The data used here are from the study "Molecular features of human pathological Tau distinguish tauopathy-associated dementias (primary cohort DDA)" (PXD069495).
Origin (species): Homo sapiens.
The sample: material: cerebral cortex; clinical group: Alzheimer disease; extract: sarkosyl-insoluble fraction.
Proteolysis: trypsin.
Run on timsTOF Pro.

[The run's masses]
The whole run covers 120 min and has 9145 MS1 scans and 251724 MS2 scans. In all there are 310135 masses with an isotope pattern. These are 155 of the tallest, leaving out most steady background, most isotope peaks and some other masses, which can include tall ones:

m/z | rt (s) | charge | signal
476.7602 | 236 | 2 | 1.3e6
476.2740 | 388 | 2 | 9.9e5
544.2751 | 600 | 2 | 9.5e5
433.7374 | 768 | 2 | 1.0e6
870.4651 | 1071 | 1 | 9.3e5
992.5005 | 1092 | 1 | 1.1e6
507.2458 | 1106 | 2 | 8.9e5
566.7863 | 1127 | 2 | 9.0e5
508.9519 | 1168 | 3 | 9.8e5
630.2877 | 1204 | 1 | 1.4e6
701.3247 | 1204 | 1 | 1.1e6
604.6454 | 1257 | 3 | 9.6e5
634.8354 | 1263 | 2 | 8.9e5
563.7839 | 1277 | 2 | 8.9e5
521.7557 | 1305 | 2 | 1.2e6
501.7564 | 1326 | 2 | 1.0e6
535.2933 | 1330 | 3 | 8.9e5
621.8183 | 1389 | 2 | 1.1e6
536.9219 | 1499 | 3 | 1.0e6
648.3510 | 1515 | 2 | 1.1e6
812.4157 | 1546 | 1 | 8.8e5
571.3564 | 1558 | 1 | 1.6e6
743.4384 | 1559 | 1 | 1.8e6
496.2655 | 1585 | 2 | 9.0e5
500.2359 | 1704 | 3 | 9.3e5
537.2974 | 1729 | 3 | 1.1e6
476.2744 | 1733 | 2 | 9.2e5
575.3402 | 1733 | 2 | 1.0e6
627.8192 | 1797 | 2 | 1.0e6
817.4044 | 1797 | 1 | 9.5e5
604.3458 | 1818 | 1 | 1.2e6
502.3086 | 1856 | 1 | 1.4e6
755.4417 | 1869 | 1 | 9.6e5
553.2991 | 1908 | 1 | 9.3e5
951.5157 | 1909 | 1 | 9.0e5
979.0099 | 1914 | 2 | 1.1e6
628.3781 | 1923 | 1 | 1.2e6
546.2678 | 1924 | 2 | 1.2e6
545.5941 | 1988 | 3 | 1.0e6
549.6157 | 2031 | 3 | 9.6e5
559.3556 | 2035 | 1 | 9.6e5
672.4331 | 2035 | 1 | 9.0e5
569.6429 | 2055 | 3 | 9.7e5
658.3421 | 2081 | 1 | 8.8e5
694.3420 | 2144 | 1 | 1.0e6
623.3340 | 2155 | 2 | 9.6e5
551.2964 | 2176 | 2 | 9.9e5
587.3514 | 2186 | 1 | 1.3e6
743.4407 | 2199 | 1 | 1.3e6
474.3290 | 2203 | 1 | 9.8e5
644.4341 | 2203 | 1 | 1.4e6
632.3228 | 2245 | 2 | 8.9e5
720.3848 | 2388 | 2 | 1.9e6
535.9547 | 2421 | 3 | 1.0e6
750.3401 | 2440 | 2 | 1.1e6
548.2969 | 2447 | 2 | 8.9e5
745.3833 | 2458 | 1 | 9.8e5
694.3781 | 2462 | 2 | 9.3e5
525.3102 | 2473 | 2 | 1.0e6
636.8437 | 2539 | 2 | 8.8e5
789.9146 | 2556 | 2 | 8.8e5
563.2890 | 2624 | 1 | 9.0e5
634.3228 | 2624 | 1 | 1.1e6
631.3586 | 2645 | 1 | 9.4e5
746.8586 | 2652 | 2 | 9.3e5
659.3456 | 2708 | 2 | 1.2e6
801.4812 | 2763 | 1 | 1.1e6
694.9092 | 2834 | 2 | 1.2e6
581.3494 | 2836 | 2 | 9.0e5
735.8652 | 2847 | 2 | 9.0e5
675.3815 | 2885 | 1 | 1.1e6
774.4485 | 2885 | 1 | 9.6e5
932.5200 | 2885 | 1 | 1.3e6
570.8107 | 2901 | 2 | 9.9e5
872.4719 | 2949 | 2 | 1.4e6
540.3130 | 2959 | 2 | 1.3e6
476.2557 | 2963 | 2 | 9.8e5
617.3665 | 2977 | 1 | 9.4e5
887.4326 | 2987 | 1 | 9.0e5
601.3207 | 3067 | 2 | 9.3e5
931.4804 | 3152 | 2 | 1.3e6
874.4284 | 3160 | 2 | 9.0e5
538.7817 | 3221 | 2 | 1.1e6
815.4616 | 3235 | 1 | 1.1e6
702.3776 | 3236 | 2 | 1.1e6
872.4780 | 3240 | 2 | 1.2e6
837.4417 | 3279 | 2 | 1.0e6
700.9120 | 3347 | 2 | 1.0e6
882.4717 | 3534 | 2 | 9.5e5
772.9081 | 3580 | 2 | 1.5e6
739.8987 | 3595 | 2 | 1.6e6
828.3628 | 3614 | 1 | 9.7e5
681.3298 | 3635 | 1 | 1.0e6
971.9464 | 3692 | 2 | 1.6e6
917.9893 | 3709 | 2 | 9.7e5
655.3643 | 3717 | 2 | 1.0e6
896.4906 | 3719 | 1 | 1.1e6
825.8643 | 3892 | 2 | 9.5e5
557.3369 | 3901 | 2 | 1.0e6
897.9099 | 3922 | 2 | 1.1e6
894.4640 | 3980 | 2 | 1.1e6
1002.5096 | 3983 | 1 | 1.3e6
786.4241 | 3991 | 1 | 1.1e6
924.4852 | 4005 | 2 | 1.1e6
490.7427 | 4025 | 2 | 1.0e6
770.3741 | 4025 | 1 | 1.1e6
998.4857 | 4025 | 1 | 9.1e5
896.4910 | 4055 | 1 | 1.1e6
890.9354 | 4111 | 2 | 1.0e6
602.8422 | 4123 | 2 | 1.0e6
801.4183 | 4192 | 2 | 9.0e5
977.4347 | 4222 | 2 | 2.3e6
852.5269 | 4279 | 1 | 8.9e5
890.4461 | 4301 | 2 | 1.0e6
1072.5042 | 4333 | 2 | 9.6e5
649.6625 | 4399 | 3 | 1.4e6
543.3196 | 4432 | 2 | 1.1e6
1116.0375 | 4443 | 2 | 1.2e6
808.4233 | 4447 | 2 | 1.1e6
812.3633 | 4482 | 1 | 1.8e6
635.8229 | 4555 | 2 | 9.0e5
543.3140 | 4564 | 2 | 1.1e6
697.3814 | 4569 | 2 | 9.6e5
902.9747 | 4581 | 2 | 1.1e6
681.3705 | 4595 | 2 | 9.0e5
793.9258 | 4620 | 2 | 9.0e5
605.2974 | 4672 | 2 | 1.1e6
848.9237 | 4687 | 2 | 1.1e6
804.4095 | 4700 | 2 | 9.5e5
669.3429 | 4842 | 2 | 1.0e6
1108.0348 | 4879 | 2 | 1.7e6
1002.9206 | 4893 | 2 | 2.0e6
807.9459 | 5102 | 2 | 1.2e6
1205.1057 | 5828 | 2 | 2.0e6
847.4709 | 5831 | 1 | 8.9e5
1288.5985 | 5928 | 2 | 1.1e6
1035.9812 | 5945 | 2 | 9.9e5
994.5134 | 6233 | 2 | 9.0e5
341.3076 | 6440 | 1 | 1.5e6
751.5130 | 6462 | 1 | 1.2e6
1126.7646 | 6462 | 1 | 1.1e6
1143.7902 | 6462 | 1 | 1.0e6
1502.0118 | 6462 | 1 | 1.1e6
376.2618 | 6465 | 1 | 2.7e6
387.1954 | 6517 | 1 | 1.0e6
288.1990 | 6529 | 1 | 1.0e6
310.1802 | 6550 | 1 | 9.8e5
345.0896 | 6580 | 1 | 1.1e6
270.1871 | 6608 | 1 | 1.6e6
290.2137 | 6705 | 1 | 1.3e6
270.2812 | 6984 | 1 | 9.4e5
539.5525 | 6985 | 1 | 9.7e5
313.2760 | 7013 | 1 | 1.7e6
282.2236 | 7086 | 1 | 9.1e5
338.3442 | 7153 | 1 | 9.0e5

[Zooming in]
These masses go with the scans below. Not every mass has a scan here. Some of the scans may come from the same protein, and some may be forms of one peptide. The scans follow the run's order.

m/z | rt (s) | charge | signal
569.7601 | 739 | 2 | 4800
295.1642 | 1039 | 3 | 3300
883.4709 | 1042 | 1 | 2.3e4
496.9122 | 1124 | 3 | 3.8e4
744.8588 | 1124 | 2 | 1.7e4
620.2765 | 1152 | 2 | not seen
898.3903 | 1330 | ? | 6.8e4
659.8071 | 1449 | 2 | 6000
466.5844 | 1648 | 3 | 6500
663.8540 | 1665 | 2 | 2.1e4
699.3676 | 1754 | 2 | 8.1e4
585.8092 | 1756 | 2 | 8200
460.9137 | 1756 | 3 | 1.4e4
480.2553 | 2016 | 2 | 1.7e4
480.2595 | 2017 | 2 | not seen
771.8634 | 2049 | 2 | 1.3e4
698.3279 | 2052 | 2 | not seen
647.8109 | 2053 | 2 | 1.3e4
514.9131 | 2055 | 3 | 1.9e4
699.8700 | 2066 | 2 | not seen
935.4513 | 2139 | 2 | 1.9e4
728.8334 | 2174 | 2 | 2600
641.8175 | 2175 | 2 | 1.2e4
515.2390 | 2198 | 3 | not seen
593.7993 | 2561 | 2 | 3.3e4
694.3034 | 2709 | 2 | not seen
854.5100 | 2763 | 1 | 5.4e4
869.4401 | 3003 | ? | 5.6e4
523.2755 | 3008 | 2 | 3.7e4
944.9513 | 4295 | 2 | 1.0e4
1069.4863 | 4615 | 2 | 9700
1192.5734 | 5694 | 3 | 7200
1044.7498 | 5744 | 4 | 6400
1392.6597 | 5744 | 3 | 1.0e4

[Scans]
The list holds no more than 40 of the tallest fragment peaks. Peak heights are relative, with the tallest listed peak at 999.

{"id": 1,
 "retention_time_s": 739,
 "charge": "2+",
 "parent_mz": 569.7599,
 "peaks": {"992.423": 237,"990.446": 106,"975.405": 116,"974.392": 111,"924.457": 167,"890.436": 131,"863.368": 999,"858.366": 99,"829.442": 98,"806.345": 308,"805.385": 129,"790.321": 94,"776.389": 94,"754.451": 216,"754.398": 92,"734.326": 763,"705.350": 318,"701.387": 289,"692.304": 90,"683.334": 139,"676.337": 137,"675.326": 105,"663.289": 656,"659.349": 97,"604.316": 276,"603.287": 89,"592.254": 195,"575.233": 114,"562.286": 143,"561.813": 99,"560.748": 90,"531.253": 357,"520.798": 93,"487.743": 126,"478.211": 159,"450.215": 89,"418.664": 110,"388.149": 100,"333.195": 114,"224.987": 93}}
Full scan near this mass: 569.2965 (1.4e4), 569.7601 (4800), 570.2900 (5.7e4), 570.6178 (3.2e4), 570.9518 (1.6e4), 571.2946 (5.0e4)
Labelled peaks:
388.149  b3-NH3
478.211  y3
560.748  prec-H2O^2
575.233  y4-NH3
592.254  y4
663.289  y5
734.326  y6
863.368  y7
974.392  y8-NH3
Assignment: FQEAANEC[Propionamide]R (prob. 0.90)
Protein: Aggrecan core protein (ACAN, P16112)

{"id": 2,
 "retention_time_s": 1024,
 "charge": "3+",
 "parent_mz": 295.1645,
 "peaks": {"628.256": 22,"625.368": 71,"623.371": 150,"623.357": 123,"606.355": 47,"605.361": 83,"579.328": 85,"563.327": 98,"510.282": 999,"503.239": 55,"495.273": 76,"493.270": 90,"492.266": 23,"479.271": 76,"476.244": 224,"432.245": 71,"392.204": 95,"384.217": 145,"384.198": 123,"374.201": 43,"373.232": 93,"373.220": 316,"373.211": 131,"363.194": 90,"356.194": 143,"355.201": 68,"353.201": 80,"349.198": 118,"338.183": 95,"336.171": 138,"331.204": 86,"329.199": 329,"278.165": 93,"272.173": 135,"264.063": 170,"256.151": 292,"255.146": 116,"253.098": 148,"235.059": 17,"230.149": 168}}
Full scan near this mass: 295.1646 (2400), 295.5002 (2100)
Labelled peaks:
255.146  y2-NH3
272.173  y2
356.194  b3-H2O
373.220  y3
374.201  b3
492.266  y4-H2O
510.282  y4
605.361  y5-H2O
623.357  y5
Assignment: YPIHTPR (prob. 0.95)
Protein: Aggrecan core protein (ACAN, P16112)

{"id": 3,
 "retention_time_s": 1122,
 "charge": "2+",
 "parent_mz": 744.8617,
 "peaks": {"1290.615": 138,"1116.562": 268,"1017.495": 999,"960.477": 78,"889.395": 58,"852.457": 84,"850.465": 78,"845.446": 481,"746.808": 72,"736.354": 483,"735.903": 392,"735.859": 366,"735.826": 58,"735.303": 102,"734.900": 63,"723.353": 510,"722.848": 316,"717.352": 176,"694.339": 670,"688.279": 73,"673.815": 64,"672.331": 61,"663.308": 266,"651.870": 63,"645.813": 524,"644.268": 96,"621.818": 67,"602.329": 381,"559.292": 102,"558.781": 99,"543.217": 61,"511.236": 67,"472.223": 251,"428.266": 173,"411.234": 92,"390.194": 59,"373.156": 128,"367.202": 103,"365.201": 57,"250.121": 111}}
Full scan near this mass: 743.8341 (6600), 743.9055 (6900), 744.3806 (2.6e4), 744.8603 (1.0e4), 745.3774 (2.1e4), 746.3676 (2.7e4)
Labelled peaks:
373.156  b3
411.234  y4-NH3
428.266  y4
472.223  b4
511.236  b5-H2O
558.781  y11^2
602.329  y6
644.268  b6
645.813  y12^2
694.339  y13^2
717.352  y7
735.859  prec-H2O^2
736.354  prec-NH3^2
845.446  y8
960.477  y9
1017.495  y10
1116.562  y11
1290.615  y12
Assignment: TPC[Propionamide]VGDKDSSPGVR (prob. 0.99)
Protein: Aggrecan core protein (ACAN, P16112)

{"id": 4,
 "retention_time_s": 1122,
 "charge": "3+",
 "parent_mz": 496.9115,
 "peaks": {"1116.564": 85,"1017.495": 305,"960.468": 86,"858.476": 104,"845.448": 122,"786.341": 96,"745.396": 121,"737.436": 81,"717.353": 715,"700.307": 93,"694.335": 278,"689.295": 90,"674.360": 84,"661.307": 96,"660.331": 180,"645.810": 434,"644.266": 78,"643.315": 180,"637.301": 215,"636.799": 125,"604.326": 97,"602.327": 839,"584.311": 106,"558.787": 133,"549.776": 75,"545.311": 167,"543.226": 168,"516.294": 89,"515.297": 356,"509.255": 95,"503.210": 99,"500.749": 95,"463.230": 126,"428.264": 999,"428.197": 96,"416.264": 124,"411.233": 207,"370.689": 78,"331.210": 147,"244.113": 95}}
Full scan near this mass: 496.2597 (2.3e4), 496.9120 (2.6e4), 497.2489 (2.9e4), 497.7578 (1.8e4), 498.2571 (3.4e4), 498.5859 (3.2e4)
Same neutral mass as scan 3, in a different charge state and at about the same time. Shared peaks include scan 3's y7, y8, y9, y10, y11, y11^2, y12^2 and y13^2.
Labelled peaks:
331.210  y3
411.233  y4-NH3
428.197  PC[Propionamide]VG internal
428.264  y4
509.255  y10^2
515.297  y5
543.226  PC[Propionamide]VGD internal
549.776  y11-H2O^2
558.787  y11^2
584.311  y6-H2O
602.327  y6
636.799  y12-H2O^2
637.301  y12-NH3^2
644.266  b6
645.810  y12^2
694.335  y13^2
717.353  y7
845.448  y8
960.468  y9
1017.495  y10
1116.564  y11
Assignment: TPC[Propionamide]VGDKDSSPGVR (prob. 0.99)
Protein: Aggrecan core protein (ACAN, P16112)

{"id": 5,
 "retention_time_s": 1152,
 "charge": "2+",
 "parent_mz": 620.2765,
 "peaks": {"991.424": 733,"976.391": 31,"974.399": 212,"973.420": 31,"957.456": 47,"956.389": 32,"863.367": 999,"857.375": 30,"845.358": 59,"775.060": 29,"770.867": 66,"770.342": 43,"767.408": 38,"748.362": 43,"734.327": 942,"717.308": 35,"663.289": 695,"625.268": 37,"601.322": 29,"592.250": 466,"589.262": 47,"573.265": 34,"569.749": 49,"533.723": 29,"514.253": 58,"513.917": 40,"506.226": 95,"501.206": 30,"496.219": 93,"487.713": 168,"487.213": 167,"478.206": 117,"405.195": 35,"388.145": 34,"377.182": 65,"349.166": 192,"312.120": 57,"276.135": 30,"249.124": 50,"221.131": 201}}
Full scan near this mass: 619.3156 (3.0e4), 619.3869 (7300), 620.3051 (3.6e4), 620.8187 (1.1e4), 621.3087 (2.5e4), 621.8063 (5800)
Against scan 1, the neutral mass is about 101.03 Da heavier. The peaks in common include scan 1's y3, y4, y5, y6 and y7.
Labelled peaks:
221.131  a2
249.124  b2
276.135  FQ internal
349.166  y2
377.182  b3
478.206  y3
487.213  y8-H2O^2
487.713  y8-H2O^2 M+1
496.219  y8^2
506.226  b4
569.749  y9^2
592.250  y4
663.289  y5
717.308  y6-NH3
734.327  y6
845.358  y7-H2O
863.367  y7
973.420  y8-H2O
974.399  y8-NH3
991.424  y8
Assignment: TFQEAANEC[Propionamide]R (prob. 0.99)
Protein: Aggrecan core protein (ACAN, P16112)

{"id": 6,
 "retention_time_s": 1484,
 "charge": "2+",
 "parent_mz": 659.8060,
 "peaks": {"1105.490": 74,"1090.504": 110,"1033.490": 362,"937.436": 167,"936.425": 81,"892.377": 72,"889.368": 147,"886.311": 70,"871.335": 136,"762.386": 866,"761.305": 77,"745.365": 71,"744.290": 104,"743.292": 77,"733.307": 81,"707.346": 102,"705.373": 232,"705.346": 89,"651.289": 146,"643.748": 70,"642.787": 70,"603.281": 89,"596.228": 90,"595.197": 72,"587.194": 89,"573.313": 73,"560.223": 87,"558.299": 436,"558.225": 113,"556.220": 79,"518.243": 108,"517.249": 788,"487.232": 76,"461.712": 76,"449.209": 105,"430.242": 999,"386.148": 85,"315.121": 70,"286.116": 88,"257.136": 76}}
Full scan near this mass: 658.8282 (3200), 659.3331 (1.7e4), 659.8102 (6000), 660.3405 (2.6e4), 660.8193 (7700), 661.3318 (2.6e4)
Labelled peaks:
286.116  b5
386.148  GGPC[Propionamide] internal
430.242  y4
517.249  y9^2
558.299  y5
596.228  b8-H2O
651.289  prec-NH3^2
705.373  y6
733.307  a9
743.292  b9-H2O
745.365  y7-NH3
761.305  b9
762.386  y7
871.335  b10-H2O
889.368  b10
936.425  y8
1033.490  y9
1090.504  y10
Assignment: GGGGGPC[Propionamide]GFQPASR (prob. 0.99)
Protein: Transcriptional regulator protein Pur-beta (PURB, Q96QR8)

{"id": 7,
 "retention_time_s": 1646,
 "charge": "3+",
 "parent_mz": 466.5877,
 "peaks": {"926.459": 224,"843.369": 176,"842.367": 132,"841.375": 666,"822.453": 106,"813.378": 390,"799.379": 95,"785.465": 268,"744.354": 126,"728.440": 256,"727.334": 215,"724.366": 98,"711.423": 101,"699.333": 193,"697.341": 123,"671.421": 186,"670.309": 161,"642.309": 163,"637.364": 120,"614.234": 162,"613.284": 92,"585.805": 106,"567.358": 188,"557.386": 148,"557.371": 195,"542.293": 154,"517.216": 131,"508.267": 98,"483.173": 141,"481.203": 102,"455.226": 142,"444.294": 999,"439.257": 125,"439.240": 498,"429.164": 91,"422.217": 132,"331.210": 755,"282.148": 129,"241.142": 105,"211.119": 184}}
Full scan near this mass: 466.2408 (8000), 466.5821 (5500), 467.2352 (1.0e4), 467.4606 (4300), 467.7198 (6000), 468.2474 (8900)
Labelled peaks:
211.119  b2-NH3
331.210  y3
422.217  b4-NH3
439.240  b4
444.294  y4
557.371  y5
585.805  y11^2
613.284  b5
614.234  PNC[Propionamide]GGN internal
670.309  b6
671.421  y6
699.333  a7
711.423  y7-NH3
727.334  b7
728.440  y7
785.465  y8
813.378  a8
841.375  b8
Assignment: ARPNC[Propionamide]GGNLLGVR (prob. 0.99)
Protein: Aggrecan core protein (ACAN, P16112)

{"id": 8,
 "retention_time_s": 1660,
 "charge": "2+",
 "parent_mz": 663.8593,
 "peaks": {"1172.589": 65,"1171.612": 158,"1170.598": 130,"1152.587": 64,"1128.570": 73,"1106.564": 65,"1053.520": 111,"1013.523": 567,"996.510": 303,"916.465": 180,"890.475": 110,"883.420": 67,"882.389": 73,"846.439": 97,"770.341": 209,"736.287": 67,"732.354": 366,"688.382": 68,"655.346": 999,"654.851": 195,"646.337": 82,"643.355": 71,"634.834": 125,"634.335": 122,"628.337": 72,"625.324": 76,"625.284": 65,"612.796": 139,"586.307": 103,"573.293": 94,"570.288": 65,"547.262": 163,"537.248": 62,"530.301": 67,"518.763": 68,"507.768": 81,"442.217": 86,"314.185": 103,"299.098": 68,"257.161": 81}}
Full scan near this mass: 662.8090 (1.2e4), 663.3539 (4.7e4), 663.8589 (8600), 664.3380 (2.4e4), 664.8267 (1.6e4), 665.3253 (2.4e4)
Labelled peaks:
257.161  y2-NH3
314.185  y3-NH3
442.217  b8^2
518.763  b10-NH3^2
654.851  prec-H2O^2
655.346  prec-NH3^2
770.341  b7
883.420  b8
996.510  b9
1053.520  b10
1152.587  b11
1170.598  y11
1171.612  y11 M+1
Assignment: RPNC[Propionamide]GGNLLGVR (prob. 0.99)
Protein: Aggrecan core protein (ACAN, P16112)

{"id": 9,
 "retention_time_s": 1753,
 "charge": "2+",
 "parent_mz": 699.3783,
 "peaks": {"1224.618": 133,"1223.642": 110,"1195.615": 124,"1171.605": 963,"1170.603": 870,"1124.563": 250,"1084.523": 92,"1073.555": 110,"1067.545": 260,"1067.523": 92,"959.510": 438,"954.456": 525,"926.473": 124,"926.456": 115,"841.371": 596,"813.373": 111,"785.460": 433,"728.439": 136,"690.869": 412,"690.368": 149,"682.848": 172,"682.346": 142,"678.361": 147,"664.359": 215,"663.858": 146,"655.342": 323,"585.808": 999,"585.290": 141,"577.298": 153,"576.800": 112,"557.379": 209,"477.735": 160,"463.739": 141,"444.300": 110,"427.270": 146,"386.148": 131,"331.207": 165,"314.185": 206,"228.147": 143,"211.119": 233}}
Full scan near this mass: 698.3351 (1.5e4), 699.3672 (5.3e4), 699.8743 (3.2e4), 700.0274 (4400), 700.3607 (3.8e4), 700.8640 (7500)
The same neutral mass as scan 7, in a different charge state, but 2 min later. The peaks in common include scan 7's b8, y3, y4, y5, y7, y8 and y11^2.
Labelled peaks:
211.119  b2-NH3
228.147  b2
314.185  y3-NH3
331.207  y3
386.148  PNC[Propionamide] internal
427.270  y4-NH3
444.300  y4
477.735  b9^2
557.379  y5
577.298  y11-NH3^2
585.808  y11^2
655.342  y12-NH3^2
663.858  y12^2
664.359  y12^2 M+1
690.368  prec-H2O^2
690.869  prec-NH3^2
728.439  y7
785.460  y8
841.371  b8
954.456  b9
959.510  y9
1067.545  b10
1073.555  y10
1124.563  b11
1170.603  y11
1171.605  y11 M+1
1223.642  b12
Assignment: ARPNC[Propionamide]GGNLLGVR (prob. 0.99)
Protein: Aggrecan core protein (ACAN, P16112)

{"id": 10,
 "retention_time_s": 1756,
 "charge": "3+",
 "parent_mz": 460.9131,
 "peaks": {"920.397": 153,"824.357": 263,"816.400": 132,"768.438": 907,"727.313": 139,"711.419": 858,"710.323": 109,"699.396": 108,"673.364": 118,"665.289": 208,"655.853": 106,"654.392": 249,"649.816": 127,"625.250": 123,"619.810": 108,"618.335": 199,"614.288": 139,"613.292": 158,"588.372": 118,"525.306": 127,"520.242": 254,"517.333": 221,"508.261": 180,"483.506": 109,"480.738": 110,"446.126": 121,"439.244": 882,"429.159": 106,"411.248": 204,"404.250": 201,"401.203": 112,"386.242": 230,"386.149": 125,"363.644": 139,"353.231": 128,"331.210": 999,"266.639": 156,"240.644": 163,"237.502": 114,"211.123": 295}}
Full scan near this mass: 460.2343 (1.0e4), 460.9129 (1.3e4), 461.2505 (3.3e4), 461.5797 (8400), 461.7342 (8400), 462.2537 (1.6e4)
Relative to scan 7, the neutral mass is about 17.02 Da lighter. The peaks in common include that scan's b4, b5 and y3. Shifted by that mass: scan 7's b8 to 824.357, y6 to 654.392, y7 to 711.419, y8 to 768.438.
Labelled peaks:
331.210  y3
386.149  PNC[Propionamide] internal
411.248  a4
439.244  b4
613.292  b5
654.392  y6
711.419  y7
768.438  y8
824.357  b8
Assignment: ARPNC[Propionamide]GGN[Ammonia-loss]LLGVR (prob. 0.75)
Protein: Aggrecan core protein (ACAN, P16112), if the peptide is right

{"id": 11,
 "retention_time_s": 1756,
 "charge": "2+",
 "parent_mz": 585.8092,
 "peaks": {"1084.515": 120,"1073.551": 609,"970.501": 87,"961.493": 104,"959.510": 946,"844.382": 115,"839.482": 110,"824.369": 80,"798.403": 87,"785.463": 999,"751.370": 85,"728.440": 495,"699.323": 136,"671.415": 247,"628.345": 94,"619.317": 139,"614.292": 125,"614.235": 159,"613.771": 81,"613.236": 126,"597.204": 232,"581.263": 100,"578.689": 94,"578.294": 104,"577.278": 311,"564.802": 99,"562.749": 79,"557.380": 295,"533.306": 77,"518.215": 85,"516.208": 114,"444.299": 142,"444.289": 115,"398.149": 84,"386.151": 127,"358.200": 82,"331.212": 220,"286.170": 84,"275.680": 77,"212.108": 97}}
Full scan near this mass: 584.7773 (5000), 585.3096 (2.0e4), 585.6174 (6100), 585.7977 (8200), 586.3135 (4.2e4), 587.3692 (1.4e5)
Compared with scan 7, this peptide measures about 227.14 Da lighter. The peaks in common include scan 7's y3, y4, y5, y6, y7 and y8. Shifted by that mass: scan 7's b5 to 386.151 (b3 here), b8 to 614.235 (b6 here).
Labelled peaks:
331.212  y3
386.151  b3
444.289  y4
557.380  y5
597.204  b6-NH3
614.235  b6
671.415  y6
728.440  y7
785.463  y8
959.510  y9
1073.551  y10
Assignment: PNC[Propionamide]GGNLLGVR (prob. 0.99)
Protein: Aggrecan core protein (ACAN, P16112)

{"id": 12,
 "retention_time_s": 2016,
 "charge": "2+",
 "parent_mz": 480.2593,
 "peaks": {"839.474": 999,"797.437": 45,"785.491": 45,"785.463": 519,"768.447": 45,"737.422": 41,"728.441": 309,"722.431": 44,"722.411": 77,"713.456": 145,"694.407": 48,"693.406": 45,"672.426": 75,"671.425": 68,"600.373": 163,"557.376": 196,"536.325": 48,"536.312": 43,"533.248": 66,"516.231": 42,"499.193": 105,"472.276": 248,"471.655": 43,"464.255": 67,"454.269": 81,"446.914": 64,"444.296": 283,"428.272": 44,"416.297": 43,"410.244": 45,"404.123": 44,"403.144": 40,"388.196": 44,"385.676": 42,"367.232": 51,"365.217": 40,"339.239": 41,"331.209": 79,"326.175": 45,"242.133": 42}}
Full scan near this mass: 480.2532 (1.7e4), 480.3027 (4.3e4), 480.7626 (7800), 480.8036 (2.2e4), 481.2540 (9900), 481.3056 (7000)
Against scan 11, the neutral mass is about 211.10 Da lighter. Shared peaks include scan 11's y3, y4, y5, y6, y7 and y8. Moved by the same mass: scan 11's b6 to 403.144 (b4 here).
Labelled peaks:
331.209  y3
403.144  b4
444.296  y4
499.193  b5-NH3
516.231  b5
557.376  y5
671.425  y6
728.441  y7
768.447  y8-NH3
785.463  y8
Assignment: C[Propionamide]GGNLLGVR (prob. 0.99)
Protein: Aggrecan core protein (ACAN, P16112)

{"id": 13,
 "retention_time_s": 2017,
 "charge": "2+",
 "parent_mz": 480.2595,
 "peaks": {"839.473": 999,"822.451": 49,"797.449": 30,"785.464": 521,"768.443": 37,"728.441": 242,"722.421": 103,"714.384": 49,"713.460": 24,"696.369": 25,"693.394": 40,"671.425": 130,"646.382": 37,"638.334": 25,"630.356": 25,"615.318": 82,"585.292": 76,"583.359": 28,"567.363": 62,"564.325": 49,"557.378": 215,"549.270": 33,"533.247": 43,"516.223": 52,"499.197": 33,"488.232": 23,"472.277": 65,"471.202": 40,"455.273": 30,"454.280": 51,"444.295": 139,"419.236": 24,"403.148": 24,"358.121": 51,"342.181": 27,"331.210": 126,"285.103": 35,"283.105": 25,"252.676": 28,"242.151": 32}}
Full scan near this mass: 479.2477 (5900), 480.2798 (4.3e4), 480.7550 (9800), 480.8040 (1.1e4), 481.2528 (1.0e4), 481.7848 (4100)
Same precursor as scan 12 and at about the same time. Recurring here: scan 12's b5, y3, y4, y5, y6, y7 and y8.
Labelled peaks:
331.210  y3
342.181  GGNL internal
444.295  y4
488.232  a5
499.197  b5-NH3
516.223  b5
557.378  y5
671.425  y6
728.441  y7
768.443  y8-NH3
785.464  y8
Assignment: C[Propionamide]GGNLLGVR (prob. 0.99)
Protein: Aggrecan core protein (ACAN, P16112)

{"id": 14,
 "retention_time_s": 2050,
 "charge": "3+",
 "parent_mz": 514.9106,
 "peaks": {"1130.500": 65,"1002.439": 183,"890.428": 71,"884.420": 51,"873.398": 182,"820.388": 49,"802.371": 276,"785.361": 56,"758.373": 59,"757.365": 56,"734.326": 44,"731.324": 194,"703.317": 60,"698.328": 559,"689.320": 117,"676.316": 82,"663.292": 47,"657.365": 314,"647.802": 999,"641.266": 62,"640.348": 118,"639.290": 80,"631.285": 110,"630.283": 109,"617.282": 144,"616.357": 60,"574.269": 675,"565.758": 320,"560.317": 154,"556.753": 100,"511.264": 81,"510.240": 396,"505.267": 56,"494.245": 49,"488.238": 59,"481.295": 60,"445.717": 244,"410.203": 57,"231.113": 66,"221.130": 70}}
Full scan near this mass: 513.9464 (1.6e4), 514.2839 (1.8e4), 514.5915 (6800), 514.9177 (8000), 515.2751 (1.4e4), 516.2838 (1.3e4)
Labelled peaks:
221.130  a2
231.113  b2-H2O
410.203  y6^2
445.717  y7^2
488.238  y3-NH3
505.267  y3
510.240  y8^2
565.758  y9-NH3^2
574.269  y9^2
617.282  y4-NH3
639.290  y10-NH3^2
647.802  y10^2
689.320  y11-H2O^2
698.328  y11^2
731.324  y5-NH3
802.371  y6-NH3
873.398  y7-NH3
890.428  y7
1002.439  y8-NH3
1130.500  y9-NH3
Assignment: FTFQEAANEC[Propionamide]RR (prob. 0.99)
Protein: Aggrecan core protein (ACAN, P16112)

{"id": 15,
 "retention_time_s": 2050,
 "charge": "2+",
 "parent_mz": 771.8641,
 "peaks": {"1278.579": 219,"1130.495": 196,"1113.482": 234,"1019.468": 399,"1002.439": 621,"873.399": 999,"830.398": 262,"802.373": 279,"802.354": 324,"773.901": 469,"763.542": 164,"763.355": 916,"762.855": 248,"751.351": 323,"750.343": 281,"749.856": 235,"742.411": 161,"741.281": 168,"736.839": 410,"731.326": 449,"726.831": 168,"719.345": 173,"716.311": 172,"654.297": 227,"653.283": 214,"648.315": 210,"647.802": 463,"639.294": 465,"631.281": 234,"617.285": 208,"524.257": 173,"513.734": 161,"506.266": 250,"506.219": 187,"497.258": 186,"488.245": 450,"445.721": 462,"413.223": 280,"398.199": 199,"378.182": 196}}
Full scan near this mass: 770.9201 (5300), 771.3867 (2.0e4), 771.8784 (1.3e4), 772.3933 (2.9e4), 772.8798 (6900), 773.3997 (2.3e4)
Labelled peaks:
378.182  b3-H2O
445.721  y7^2
488.245  y3-NH3
524.257  b4
617.285  y4-NH3
639.294  y10-NH3^2
647.802  y10^2
653.283  b5
731.326  y5-NH3
762.855  prec-H2O^2
763.355  prec-NH3^2
802.354  y6-NH3
873.399  y7-NH3
1002.439  y8-NH3
1019.468  y8
1130.495  y9-NH3
Assignment: FTFQEAANEC[Propionamide]RR (prob. 0.90)
Protein: Aggrecan core protein (ACAN, P16112)

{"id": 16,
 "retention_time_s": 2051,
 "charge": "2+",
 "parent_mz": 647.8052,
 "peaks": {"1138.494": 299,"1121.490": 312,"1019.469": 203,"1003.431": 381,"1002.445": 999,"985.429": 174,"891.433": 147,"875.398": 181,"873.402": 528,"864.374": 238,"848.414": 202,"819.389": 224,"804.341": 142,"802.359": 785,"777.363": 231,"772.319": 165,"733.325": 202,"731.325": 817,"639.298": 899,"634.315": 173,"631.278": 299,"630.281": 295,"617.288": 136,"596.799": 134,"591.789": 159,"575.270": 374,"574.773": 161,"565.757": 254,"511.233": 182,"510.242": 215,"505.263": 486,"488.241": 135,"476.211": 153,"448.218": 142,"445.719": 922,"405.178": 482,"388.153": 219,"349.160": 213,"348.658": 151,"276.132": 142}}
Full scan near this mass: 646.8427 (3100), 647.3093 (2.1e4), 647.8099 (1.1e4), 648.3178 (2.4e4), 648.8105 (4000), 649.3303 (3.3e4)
Compared with scan 1, this peptide measures about 156.09 Da heavier. Shifted by that mass: scan 1's y3 to 634.315 (y4 here), y5 to 819.389 (y6 here), y7 to 1019.469 (y8 here).
Labelled peaks:
276.132  b2
388.153  b3-NH3
405.178  b3
445.719  y7^2
448.218  a4
476.211  b4
488.241  y3-NH3
505.263  y3
510.242  y8^2
565.757  y9-NH3^2
617.288  y4-NH3
634.315  y4
639.298  prec-NH3^2
731.325  y5-NH3
772.319  b7-H2O
802.359  y6-NH3
819.389  y6
873.402  y7-NH3
1002.445  y8-NH3
1019.469  y8
Assignment: FQEAANEC[Propionamide]RR (prob. 0.99)
Protein: Aggrecan core protein (ACAN, P16112)

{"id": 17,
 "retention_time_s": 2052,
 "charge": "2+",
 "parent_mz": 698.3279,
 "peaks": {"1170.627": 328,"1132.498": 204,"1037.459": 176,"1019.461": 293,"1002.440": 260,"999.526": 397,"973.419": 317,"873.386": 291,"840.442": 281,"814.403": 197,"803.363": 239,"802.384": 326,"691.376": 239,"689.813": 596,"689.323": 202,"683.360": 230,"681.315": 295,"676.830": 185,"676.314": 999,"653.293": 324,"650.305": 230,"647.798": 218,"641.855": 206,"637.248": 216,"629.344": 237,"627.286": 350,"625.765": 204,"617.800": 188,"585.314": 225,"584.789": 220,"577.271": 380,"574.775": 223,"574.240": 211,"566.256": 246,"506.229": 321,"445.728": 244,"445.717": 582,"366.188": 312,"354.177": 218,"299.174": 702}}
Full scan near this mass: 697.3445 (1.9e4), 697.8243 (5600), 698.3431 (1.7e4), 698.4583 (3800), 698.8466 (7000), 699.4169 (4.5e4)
Compared with scan 16, this peptide measures about 101.05 Da heavier. The peaks in common include scan 16's y7^2 and y8. Moved by the same mass: that scan's b3 to 506.229 (b4 here).
Labelled peaks:
445.717  y7^2
506.229  b4
574.240  NEC[Propionamide]R internal
577.271  b5
647.798  y10^2
689.323  prec-H2O^2
689.813  prec-NH3^2
873.386  b8-H2O
1002.440  y8-NH3
1019.461  y8
Assignment: TFQEAANEC[Propionamide]RR (prob. 0.55)
Protein: Aggrecan core protein (ACAN, P16112), if the peptide is right

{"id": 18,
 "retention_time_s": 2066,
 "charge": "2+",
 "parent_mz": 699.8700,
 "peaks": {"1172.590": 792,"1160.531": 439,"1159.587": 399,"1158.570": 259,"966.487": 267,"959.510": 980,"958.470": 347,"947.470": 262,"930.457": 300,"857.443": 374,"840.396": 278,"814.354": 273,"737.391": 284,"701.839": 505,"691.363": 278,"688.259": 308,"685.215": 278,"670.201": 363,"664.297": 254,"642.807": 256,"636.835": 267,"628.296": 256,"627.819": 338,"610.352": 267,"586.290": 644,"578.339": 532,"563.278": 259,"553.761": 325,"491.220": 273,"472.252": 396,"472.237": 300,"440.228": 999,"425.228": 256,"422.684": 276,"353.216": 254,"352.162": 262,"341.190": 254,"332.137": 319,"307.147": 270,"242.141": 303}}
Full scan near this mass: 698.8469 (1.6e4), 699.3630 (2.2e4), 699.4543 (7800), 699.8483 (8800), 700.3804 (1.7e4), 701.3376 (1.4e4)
Labelled peaks: none made
Assignment: none found

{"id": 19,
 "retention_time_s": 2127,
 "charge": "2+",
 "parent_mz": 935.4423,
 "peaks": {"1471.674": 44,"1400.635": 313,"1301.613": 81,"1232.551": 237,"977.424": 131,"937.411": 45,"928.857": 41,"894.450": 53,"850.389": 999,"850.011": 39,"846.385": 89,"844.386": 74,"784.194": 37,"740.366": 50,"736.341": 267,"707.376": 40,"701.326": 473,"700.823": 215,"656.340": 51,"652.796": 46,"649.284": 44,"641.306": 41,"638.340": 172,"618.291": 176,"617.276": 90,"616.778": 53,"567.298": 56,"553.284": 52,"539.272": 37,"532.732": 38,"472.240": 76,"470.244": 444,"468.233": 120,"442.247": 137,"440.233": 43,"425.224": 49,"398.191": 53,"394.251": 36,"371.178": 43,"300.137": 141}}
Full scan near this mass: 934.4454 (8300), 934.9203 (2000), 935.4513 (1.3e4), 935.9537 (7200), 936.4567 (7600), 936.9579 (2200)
Labelled peaks:
300.137  PMA internal
442.247  a5
470.244  b5
532.732  y11^2
567.298  b6
616.778  y13^2
638.340  b7
649.284  y6
700.823  y15^2
736.341  y16^2
850.389  y18^2
977.424  y10
1232.551  y13
1400.635  y15
1471.674  y16
Assignment: AVPMAPAPASPGSSNDSSAR (prob. 0.90)
Protein: Microtubule-associated protein 1S (MAP1S, Q66K74)

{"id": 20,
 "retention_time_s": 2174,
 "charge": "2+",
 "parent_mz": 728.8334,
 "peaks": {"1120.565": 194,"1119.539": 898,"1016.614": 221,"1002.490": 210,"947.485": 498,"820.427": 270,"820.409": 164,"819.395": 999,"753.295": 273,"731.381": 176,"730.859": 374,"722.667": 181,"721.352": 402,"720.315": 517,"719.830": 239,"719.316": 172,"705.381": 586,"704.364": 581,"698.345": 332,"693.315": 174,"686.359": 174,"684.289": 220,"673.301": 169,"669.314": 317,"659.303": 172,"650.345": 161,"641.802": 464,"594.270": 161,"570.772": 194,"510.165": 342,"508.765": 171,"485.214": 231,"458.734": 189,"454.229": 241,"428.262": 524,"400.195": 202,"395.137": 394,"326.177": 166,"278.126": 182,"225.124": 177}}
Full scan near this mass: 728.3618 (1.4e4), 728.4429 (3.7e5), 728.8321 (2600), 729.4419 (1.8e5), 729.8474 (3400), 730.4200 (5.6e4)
Labelled peaks:
395.137  b3
428.262  y4
510.165  b4
641.802  y11^2
686.359  y6-H2O
704.364  y6
719.830  prec-H2O^2
720.315  prec-NH3^2
753.295  b6
819.395  y7
947.485  y8
1119.539  y10
Assignment: C[Propionamide]YGDKDEFPGVR (prob. 0.99)
Protein: Aggrecan core protein (ACAN, P16112)

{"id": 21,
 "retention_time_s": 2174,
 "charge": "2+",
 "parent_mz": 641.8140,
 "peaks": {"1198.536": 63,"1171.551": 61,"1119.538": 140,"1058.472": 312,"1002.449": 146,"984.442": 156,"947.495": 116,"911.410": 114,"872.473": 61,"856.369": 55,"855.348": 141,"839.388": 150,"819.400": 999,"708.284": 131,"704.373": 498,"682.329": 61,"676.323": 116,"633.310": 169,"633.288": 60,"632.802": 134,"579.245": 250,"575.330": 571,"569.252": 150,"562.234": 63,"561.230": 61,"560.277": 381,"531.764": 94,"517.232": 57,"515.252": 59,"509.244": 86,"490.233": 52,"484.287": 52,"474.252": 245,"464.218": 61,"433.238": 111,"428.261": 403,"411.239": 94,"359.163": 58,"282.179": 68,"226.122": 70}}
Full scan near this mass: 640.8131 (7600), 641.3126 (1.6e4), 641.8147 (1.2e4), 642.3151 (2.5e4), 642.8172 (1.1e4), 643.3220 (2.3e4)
Compared with scan 20, the neutral mass is about 174.04 Da lighter. The peaks in common include scan 20's y4, y6, y7, y8 and y10. Shifted by that mass: that scan's b6 to 579.245 (b5 here).
Labelled peaks:
411.239  y4-NH3
428.261  y4
464.218  b4
474.252  y8^2
531.764  y9^2
560.277  y10^2
561.230  b5-H2O
575.330  y5
579.245  b5
632.802  prec-H2O^2
633.288  prec-NH3^2
704.373  y6
708.284  b6
819.400  y7
855.348  b7
947.495  y8
1119.538  y10
Assignment: YGDKDEFPGVR (prob. 0.99)
Protein: Aggrecan core protein (ACAN, P16112)

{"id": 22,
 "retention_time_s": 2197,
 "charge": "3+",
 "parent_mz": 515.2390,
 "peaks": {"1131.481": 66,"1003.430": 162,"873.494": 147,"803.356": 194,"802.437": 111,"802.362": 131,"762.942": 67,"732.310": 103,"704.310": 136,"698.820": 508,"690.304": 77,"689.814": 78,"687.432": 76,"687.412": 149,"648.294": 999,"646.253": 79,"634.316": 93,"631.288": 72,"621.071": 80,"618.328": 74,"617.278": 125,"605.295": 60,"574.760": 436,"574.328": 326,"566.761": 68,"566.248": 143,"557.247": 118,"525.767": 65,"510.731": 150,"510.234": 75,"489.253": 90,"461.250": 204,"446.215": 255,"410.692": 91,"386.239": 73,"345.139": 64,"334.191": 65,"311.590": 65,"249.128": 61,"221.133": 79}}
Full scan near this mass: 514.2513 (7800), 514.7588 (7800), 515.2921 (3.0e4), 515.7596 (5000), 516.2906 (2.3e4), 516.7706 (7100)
Relative to scan 14, the neutral mass is about 0.99 Da heavier. Moved by the same mass, divided by the ion's charge: that scan's y6^2 to 410.692, y7^2 to 446.215, y8^2 to 510.731, y9^2 to 574.760, y10^2 to 648.294.
Labelled peaks:
249.128  b2
410.692  y6^2
446.215  y7^2
510.731  y8^2
566.248  y9-NH3^2
574.760  y9^2
617.278  y4-NH3
634.316  y4
648.294  y10^2
689.814  y11-H2O^2
690.304  y11-NH3^2
698.820  y11^2
732.310  y5-NH3
802.362  y6-H2O
803.356  y6-NH3
1003.430  y8-NH3
1131.481  y9-NH3
Assignment: FTFQEAAN[Deamidated]EC[Propionamide]RR (prob. 0.98)
Protein: Aggrecan core protein (ACAN, P16112)

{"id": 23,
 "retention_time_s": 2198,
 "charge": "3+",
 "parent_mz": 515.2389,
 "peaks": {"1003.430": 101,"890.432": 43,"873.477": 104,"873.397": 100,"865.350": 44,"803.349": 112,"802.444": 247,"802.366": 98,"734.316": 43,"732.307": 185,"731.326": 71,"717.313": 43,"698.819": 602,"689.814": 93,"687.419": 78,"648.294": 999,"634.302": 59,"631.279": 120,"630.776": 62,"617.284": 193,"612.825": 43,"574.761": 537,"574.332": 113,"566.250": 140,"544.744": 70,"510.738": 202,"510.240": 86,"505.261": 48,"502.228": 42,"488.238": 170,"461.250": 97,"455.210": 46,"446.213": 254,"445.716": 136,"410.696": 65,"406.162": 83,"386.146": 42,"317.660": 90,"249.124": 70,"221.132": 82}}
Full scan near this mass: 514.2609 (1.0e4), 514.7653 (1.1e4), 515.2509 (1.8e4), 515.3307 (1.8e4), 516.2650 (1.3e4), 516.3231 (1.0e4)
The same precursor as scan 22 and at about the same time. The peaks in common include scan 22's b2, y4, y6^2, y7^2, y8^2, y9^2, y10^2 and y11^2.
Labelled peaks:
221.132  a2
249.124  b2
317.660  y4^2
410.696  y6^2
446.213  y7^2
488.238  y3-NH3
505.261  y3
510.738  y8^2
566.250  y9-NH3^2
574.761  y9^2
617.284  y4-NH3
634.302  y4
648.294  y10^2
689.814  y11-H2O^2
698.819  y11^2
731.326  y5-H2O
732.307  y5-NH3
802.366  y6-H2O
803.349  y6-NH3
873.397  y7-H2O
1003.430  y8-NH3
Assignment: FTFQEAAN[Deamidated]EC[Propionamide]RR (prob. 0.85); FTFQ[Deamidated]EAANEC[Propionamide]RR (prob. 0.10)
Too few site-determining ions to place the modification firmly.
Protein: Aggrecan core protein (ACAN, P16112)

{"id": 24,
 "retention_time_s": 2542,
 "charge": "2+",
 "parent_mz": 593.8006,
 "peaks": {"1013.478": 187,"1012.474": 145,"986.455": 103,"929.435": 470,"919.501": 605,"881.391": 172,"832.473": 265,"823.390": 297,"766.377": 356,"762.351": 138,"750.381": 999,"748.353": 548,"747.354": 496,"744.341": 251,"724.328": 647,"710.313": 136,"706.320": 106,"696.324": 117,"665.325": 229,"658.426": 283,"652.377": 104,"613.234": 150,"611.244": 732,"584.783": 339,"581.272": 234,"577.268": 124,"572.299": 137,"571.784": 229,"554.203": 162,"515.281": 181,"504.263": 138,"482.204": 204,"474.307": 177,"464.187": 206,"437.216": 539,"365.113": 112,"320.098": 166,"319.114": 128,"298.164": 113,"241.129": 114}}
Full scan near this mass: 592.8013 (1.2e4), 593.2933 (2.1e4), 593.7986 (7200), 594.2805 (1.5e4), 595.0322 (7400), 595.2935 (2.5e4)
Labelled peaks:
241.129  b2-NH3
437.216  y3
504.263  b4-H2O
584.783  prec-H2O^2
665.325  y5
748.353  y6-H2O
750.381  b6
766.377  y6
929.435  y7
1012.474  b8
Assignment: TRYTLDFDR (prob. 0.99)
Protein: Aggrecan core protein (ACAN, P16112)

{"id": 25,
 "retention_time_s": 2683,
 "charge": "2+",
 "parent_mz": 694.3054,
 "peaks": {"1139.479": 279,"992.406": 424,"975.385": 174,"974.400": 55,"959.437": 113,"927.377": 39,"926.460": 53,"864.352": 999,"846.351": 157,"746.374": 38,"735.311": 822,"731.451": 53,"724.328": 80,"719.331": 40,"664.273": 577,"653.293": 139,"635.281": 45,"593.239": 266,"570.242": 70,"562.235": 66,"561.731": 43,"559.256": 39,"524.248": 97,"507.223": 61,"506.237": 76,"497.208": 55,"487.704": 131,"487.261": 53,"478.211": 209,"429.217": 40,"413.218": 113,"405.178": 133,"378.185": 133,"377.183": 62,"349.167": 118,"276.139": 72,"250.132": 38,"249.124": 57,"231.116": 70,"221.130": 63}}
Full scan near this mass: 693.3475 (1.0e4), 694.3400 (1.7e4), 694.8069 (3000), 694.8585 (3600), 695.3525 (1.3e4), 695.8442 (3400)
Compared with scan 23, this peptide measures about 156.10 Da lighter. Shared peaks include that scan's b2. Moved by the same mass, divided by the ion's charge: scan 23's y3 to 349.167 (y2 here), y4 to 478.211 (y3 here), y10^2 to 570.242 (y9^2 here).
Labelled peaks:
221.130  a2
231.116  b2-H2O
249.124  b2
349.167  y2
377.183  TFQ internal
378.185  b3-H2O
405.178  FQE internal
478.211  y3
487.704  y8-H2O^2
506.237  b4-H2O
507.223  b4-NH3
524.248  b4
561.731  y9-NH3^2
570.242  y9^2
593.239  y4
635.281  b5-H2O
653.293  b5
664.273  y5
724.328  b6
735.311  y6
846.351  y7-H2O
864.352  y7
974.400  y8-H2O
975.385  y8-NH3
992.406  y8
1139.479  y9
Assignment: FTFQEAAN[Deamidated]EC[Propionamide]R (prob. 0.99)
Protein: Aggrecan core protein (ACAN, P16112)

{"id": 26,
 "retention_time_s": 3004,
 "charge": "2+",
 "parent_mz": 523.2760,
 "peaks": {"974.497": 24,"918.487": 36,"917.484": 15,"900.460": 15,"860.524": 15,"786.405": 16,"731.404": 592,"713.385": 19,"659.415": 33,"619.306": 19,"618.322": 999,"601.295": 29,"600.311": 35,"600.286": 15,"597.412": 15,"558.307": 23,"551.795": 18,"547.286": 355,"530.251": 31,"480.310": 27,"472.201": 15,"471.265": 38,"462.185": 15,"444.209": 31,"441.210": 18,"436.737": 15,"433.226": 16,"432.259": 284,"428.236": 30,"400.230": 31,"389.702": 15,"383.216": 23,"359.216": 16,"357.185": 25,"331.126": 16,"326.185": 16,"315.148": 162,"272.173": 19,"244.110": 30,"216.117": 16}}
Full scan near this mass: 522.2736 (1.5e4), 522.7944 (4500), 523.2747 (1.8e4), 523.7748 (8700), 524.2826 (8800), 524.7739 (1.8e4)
Labelled peaks:
244.110  GW internal
315.148  b3
331.126  ADGS internal
428.236  b4
432.259  y4
530.251  y5-NH3
547.286  y5
600.311  y6-H2O
601.295  y6-NH3
618.322  y6
713.385  y7-H2O
731.404  y7
900.460  y8-NH3
917.484  y8
974.497  y9
Assignment: AGWLADGSLR (prob. 0.99)
Protein: Aggrecan core protein (ACAN, P16112)

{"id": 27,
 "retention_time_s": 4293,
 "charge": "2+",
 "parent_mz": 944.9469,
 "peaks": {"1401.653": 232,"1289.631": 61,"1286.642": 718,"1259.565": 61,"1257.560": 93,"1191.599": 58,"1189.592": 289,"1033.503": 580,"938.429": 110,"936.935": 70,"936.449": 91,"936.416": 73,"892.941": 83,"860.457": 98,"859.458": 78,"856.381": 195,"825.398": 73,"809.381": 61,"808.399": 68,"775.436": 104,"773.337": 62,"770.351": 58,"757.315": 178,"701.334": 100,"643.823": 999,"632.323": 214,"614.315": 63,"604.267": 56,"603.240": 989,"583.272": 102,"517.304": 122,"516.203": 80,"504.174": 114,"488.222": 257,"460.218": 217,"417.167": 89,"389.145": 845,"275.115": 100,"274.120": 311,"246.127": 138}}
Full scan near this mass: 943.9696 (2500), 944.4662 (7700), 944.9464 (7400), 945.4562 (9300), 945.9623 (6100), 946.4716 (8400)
Labelled peaks:
246.127  a2
274.120  b2
389.145  b3
460.218  a4
488.222  b4
517.304  y4
603.240  b5
614.315  y5-H2O
632.323  y5
643.823  y11^2
701.334  y12^2
757.315  b7
808.399  y14^2
856.381  b8
859.458  y7
936.416  prec-NH3^2
1033.503  y8
1189.592  y10
1257.560  b11
1286.642  y11
1401.653  y12
Assignment: SWDVDPGVC[Propionamide]NLDEQLK (prob. 0.99)
Protein: Microtubule-associated protein 1S (MAP1S, Q66K74)

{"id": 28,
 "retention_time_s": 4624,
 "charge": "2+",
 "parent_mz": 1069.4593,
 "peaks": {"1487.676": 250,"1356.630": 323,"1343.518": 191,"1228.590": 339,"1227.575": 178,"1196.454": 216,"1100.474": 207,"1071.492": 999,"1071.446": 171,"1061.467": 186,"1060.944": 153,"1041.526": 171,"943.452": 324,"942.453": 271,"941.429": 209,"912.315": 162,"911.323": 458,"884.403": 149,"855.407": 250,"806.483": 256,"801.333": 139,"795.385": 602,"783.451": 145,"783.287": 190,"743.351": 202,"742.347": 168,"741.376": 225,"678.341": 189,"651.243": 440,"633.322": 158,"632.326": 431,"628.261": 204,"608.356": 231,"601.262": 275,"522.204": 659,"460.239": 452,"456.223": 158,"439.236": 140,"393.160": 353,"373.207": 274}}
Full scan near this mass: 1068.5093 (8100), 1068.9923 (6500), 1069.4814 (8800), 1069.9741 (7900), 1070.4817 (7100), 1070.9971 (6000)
Labelled peaks:
373.207  y3
393.160  b3
460.239  y4
522.204  b4
632.326  y6
651.243  b5
795.385  y7
911.323  b7
942.453  y8
943.452  y8 M+1
1041.526  y9
1060.944  prec-NH3^2
1196.454  b10
1227.575  y11
1343.518  b11
1356.630  y12
1487.676  y13
Assignment: C[Propionamide]FAEEMEGEVFYATSPEK (prob. 0.99)
Protein: Aggrecan core protein (ACAN, P16112)

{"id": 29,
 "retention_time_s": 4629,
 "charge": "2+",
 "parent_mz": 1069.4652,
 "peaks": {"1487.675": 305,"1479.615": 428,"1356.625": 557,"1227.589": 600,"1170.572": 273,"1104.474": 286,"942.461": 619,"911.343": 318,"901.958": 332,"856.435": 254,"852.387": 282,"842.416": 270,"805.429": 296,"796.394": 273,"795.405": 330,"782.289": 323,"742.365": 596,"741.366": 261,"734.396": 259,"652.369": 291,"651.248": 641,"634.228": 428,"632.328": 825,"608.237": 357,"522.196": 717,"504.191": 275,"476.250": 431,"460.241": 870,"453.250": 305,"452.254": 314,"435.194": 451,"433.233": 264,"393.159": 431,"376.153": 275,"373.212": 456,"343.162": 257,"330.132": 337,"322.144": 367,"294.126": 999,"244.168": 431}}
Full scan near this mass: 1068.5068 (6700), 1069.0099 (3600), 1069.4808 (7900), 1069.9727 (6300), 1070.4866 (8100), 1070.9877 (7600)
The same precursor as scan 28 and at about the same time. Shared peaks include scan 28's b7, y3, y4, y6, y8, y11, y12 and y13.
Labelled peaks:
294.126  a2
330.132  AEE internal
373.212  y3
393.159  b3
460.241  y4
504.191  b4-H2O
522.196  b4
632.328  y6
651.248  b5
782.289  b6
911.343  b7
942.461  y8
1170.572  y10
1227.589  y11
1356.625  y12
1487.675  y13
Assignment: C[Propionamide]FAEEMEGEVFYATSPEK (prob. 0.99)
Protein: Aggrecan core protein (ACAN, P16112)

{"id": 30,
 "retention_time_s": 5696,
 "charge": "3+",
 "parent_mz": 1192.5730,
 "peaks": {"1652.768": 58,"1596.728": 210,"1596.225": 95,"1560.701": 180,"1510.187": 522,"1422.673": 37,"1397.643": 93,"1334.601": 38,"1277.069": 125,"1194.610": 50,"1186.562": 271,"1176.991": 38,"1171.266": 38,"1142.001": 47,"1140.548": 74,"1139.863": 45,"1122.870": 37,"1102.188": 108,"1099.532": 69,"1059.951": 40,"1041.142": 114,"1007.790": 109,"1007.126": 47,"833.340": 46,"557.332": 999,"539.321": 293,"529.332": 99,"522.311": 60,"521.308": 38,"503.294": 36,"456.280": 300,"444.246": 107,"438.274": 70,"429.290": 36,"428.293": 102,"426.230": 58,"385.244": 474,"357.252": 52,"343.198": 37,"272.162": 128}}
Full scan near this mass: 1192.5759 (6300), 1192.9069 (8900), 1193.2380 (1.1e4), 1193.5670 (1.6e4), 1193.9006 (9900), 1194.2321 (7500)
Labelled peaks:
272.162  b3
357.252  a4
385.244  b4
438.274  b5-H2O
456.280  b5
503.294  y4
529.332  a6
539.321  b6-H2O
557.332  b6
1102.188  y29^3
1186.562  prec-H2O^3
1510.187  y26^2
1560.701  y27^2
1596.225  y28^2
1596.728  y28^2 M+1
1652.768  y29^2
Assignment: SAIIATPEQLQAAYEDGFHQC[Propionamide]DAGWLADQTVR (prob. 0.60)
Protein: Aggrecan core protein (ACAN, P16112), if the peptide is right

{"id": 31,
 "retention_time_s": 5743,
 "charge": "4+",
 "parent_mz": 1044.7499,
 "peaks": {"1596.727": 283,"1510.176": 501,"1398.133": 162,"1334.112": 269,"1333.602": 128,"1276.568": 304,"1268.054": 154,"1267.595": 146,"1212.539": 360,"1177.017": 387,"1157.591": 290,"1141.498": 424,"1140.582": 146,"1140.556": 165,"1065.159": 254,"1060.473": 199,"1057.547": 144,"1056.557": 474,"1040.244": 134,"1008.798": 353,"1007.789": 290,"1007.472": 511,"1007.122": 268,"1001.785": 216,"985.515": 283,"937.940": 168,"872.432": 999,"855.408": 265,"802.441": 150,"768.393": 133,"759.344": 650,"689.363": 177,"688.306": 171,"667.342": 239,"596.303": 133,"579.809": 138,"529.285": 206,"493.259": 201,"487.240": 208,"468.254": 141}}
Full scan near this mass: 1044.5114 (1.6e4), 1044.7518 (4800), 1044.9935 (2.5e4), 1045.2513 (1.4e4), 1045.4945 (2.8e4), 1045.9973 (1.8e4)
Labelled peaks:
487.240  b4
596.303  PEQLQ internal
667.342  PEQLQA internal
688.306  b6
689.363  y6
759.344  b7
802.441  y7
855.408  b8-NH3
872.432  b8
937.940  y16^2
985.515  b9
1007.122  y26^3
1040.244  prec-H2O^4
1056.557  b10
1140.582  b11-NH3
1141.498  y19^2
1157.591  b11
1177.017  y20^2
1212.539  y21^2
1268.054  y22-NH3^2
1276.568  y22^2
1510.176  y26^2
Assignment: AC[Propionamide]LQNSAIIATPEQLQAAYEDGFHQC[Propionamide]DAGWLADQTVR (prob. 0.90)
Protein: Aggrecan core protein (ACAN, P16112)

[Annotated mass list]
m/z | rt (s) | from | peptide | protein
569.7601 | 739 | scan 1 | FQEAANEC[Propionamide]R | ACAN
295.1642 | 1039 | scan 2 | YPIHTPR | ACAN
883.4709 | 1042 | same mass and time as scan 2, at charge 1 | YPIHTPR | ACAN
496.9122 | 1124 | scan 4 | TPC[Propionamide]VGDKDSSPGVR | ACAN
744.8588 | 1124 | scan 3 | TPC[Propionamide]VGDKDSSPGVR | ACAN
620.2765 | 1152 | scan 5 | TFQEAANEC[Propionamide]R | ACAN
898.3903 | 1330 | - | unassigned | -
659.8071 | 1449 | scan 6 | GGGGGPC[Propionamide]GFQPASR | PURB
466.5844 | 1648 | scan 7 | ARPNC[Propionamide]GGNLLGVR | ACAN
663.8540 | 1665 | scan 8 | RPNC[Propionamide]GGNLLGVR | ACAN
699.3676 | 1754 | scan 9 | ARPNC[Propionamide]GGNLLGVR | ACAN
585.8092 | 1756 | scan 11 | PNC[Propionamide]GGNLLGVR | ACAN
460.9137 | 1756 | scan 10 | ARPNC[Propionamide]GGN[Ammonia-loss]LLGVR (uncertain) | ACAN, if the peptide is right
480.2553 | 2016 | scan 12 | C[Propionamide]GGNLLGVR | ACAN
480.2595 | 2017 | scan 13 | C[Propionamide]GGNLLGVR | ACAN
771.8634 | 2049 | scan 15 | FTFQEAANEC[Propionamide]RR | ACAN
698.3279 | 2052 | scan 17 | TFQEAANEC[Propionamide]RR (uncertain) | ACAN, if the peptide is right
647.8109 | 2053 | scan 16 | FQEAANEC[Propionamide]RR | ACAN
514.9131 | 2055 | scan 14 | FTFQEAANEC[Propionamide]RR | ACAN
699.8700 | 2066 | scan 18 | unassigned | -
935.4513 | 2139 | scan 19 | AVPMAPAPASPGSSNDSSAR | MAP1S
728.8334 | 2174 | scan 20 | C[Propionamide]YGDKDEFPGVR | ACAN
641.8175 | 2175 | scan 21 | YGDKDEFPGVR | ACAN
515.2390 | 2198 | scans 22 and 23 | FTFQEAAN[Deamidated]EC[Propionamide]RR | ACAN
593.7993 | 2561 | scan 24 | TRYTLDFDR | ACAN
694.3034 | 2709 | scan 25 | FTFQEAAN[Deamidated]EC[Propionamide]R | ACAN
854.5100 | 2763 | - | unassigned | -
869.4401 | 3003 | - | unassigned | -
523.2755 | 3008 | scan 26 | AGWLADGSLR | ACAN
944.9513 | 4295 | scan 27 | SWDVDPGVC[Propionamide]NLDEQLK | MAP1S
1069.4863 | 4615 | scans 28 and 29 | C[Propionamide]FAEEMEGEVFYATSPEK | ACAN
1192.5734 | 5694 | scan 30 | SAIIATPEQLQAAYEDGFHQC[Propionamide]DAGWLADQTVR (uncertain) | ACAN, if the peptide is right
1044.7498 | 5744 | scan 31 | AC[Propionamide]LQNSAIIATPEQLQAAYEDGFHQC[Propionamide]DAGWLADQTVR | ACAN
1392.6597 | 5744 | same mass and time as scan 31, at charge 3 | AC[Propionamide]LQNSAIIATPEQLQAAYEDGFHQC[Propionamide]DAGWLADQTVR | ACAN

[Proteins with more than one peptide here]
- Scans 1, 2, 3, 4, 5, 7, 8, 9, 11, 12, 13, 14, 15, 16, 20, 21, 22, 23, 24, 25, 26, 28, 29 and 31: 17 peptides of Aggrecan core protein (ACAN, P16112). These scans cover residues 162-170, 174-217, 220-231, 246-275, 314-326, 543-556 and 624-633 of its 2530 residues. Scans 10, 17 and 30 may belong here too.
- Scans 19 and 27: 2 peptides of Microtubule-associated protein 1S (MAP1S, Q66K74). These scans cover residues 43-58 and 750-769 of its 1059 residues.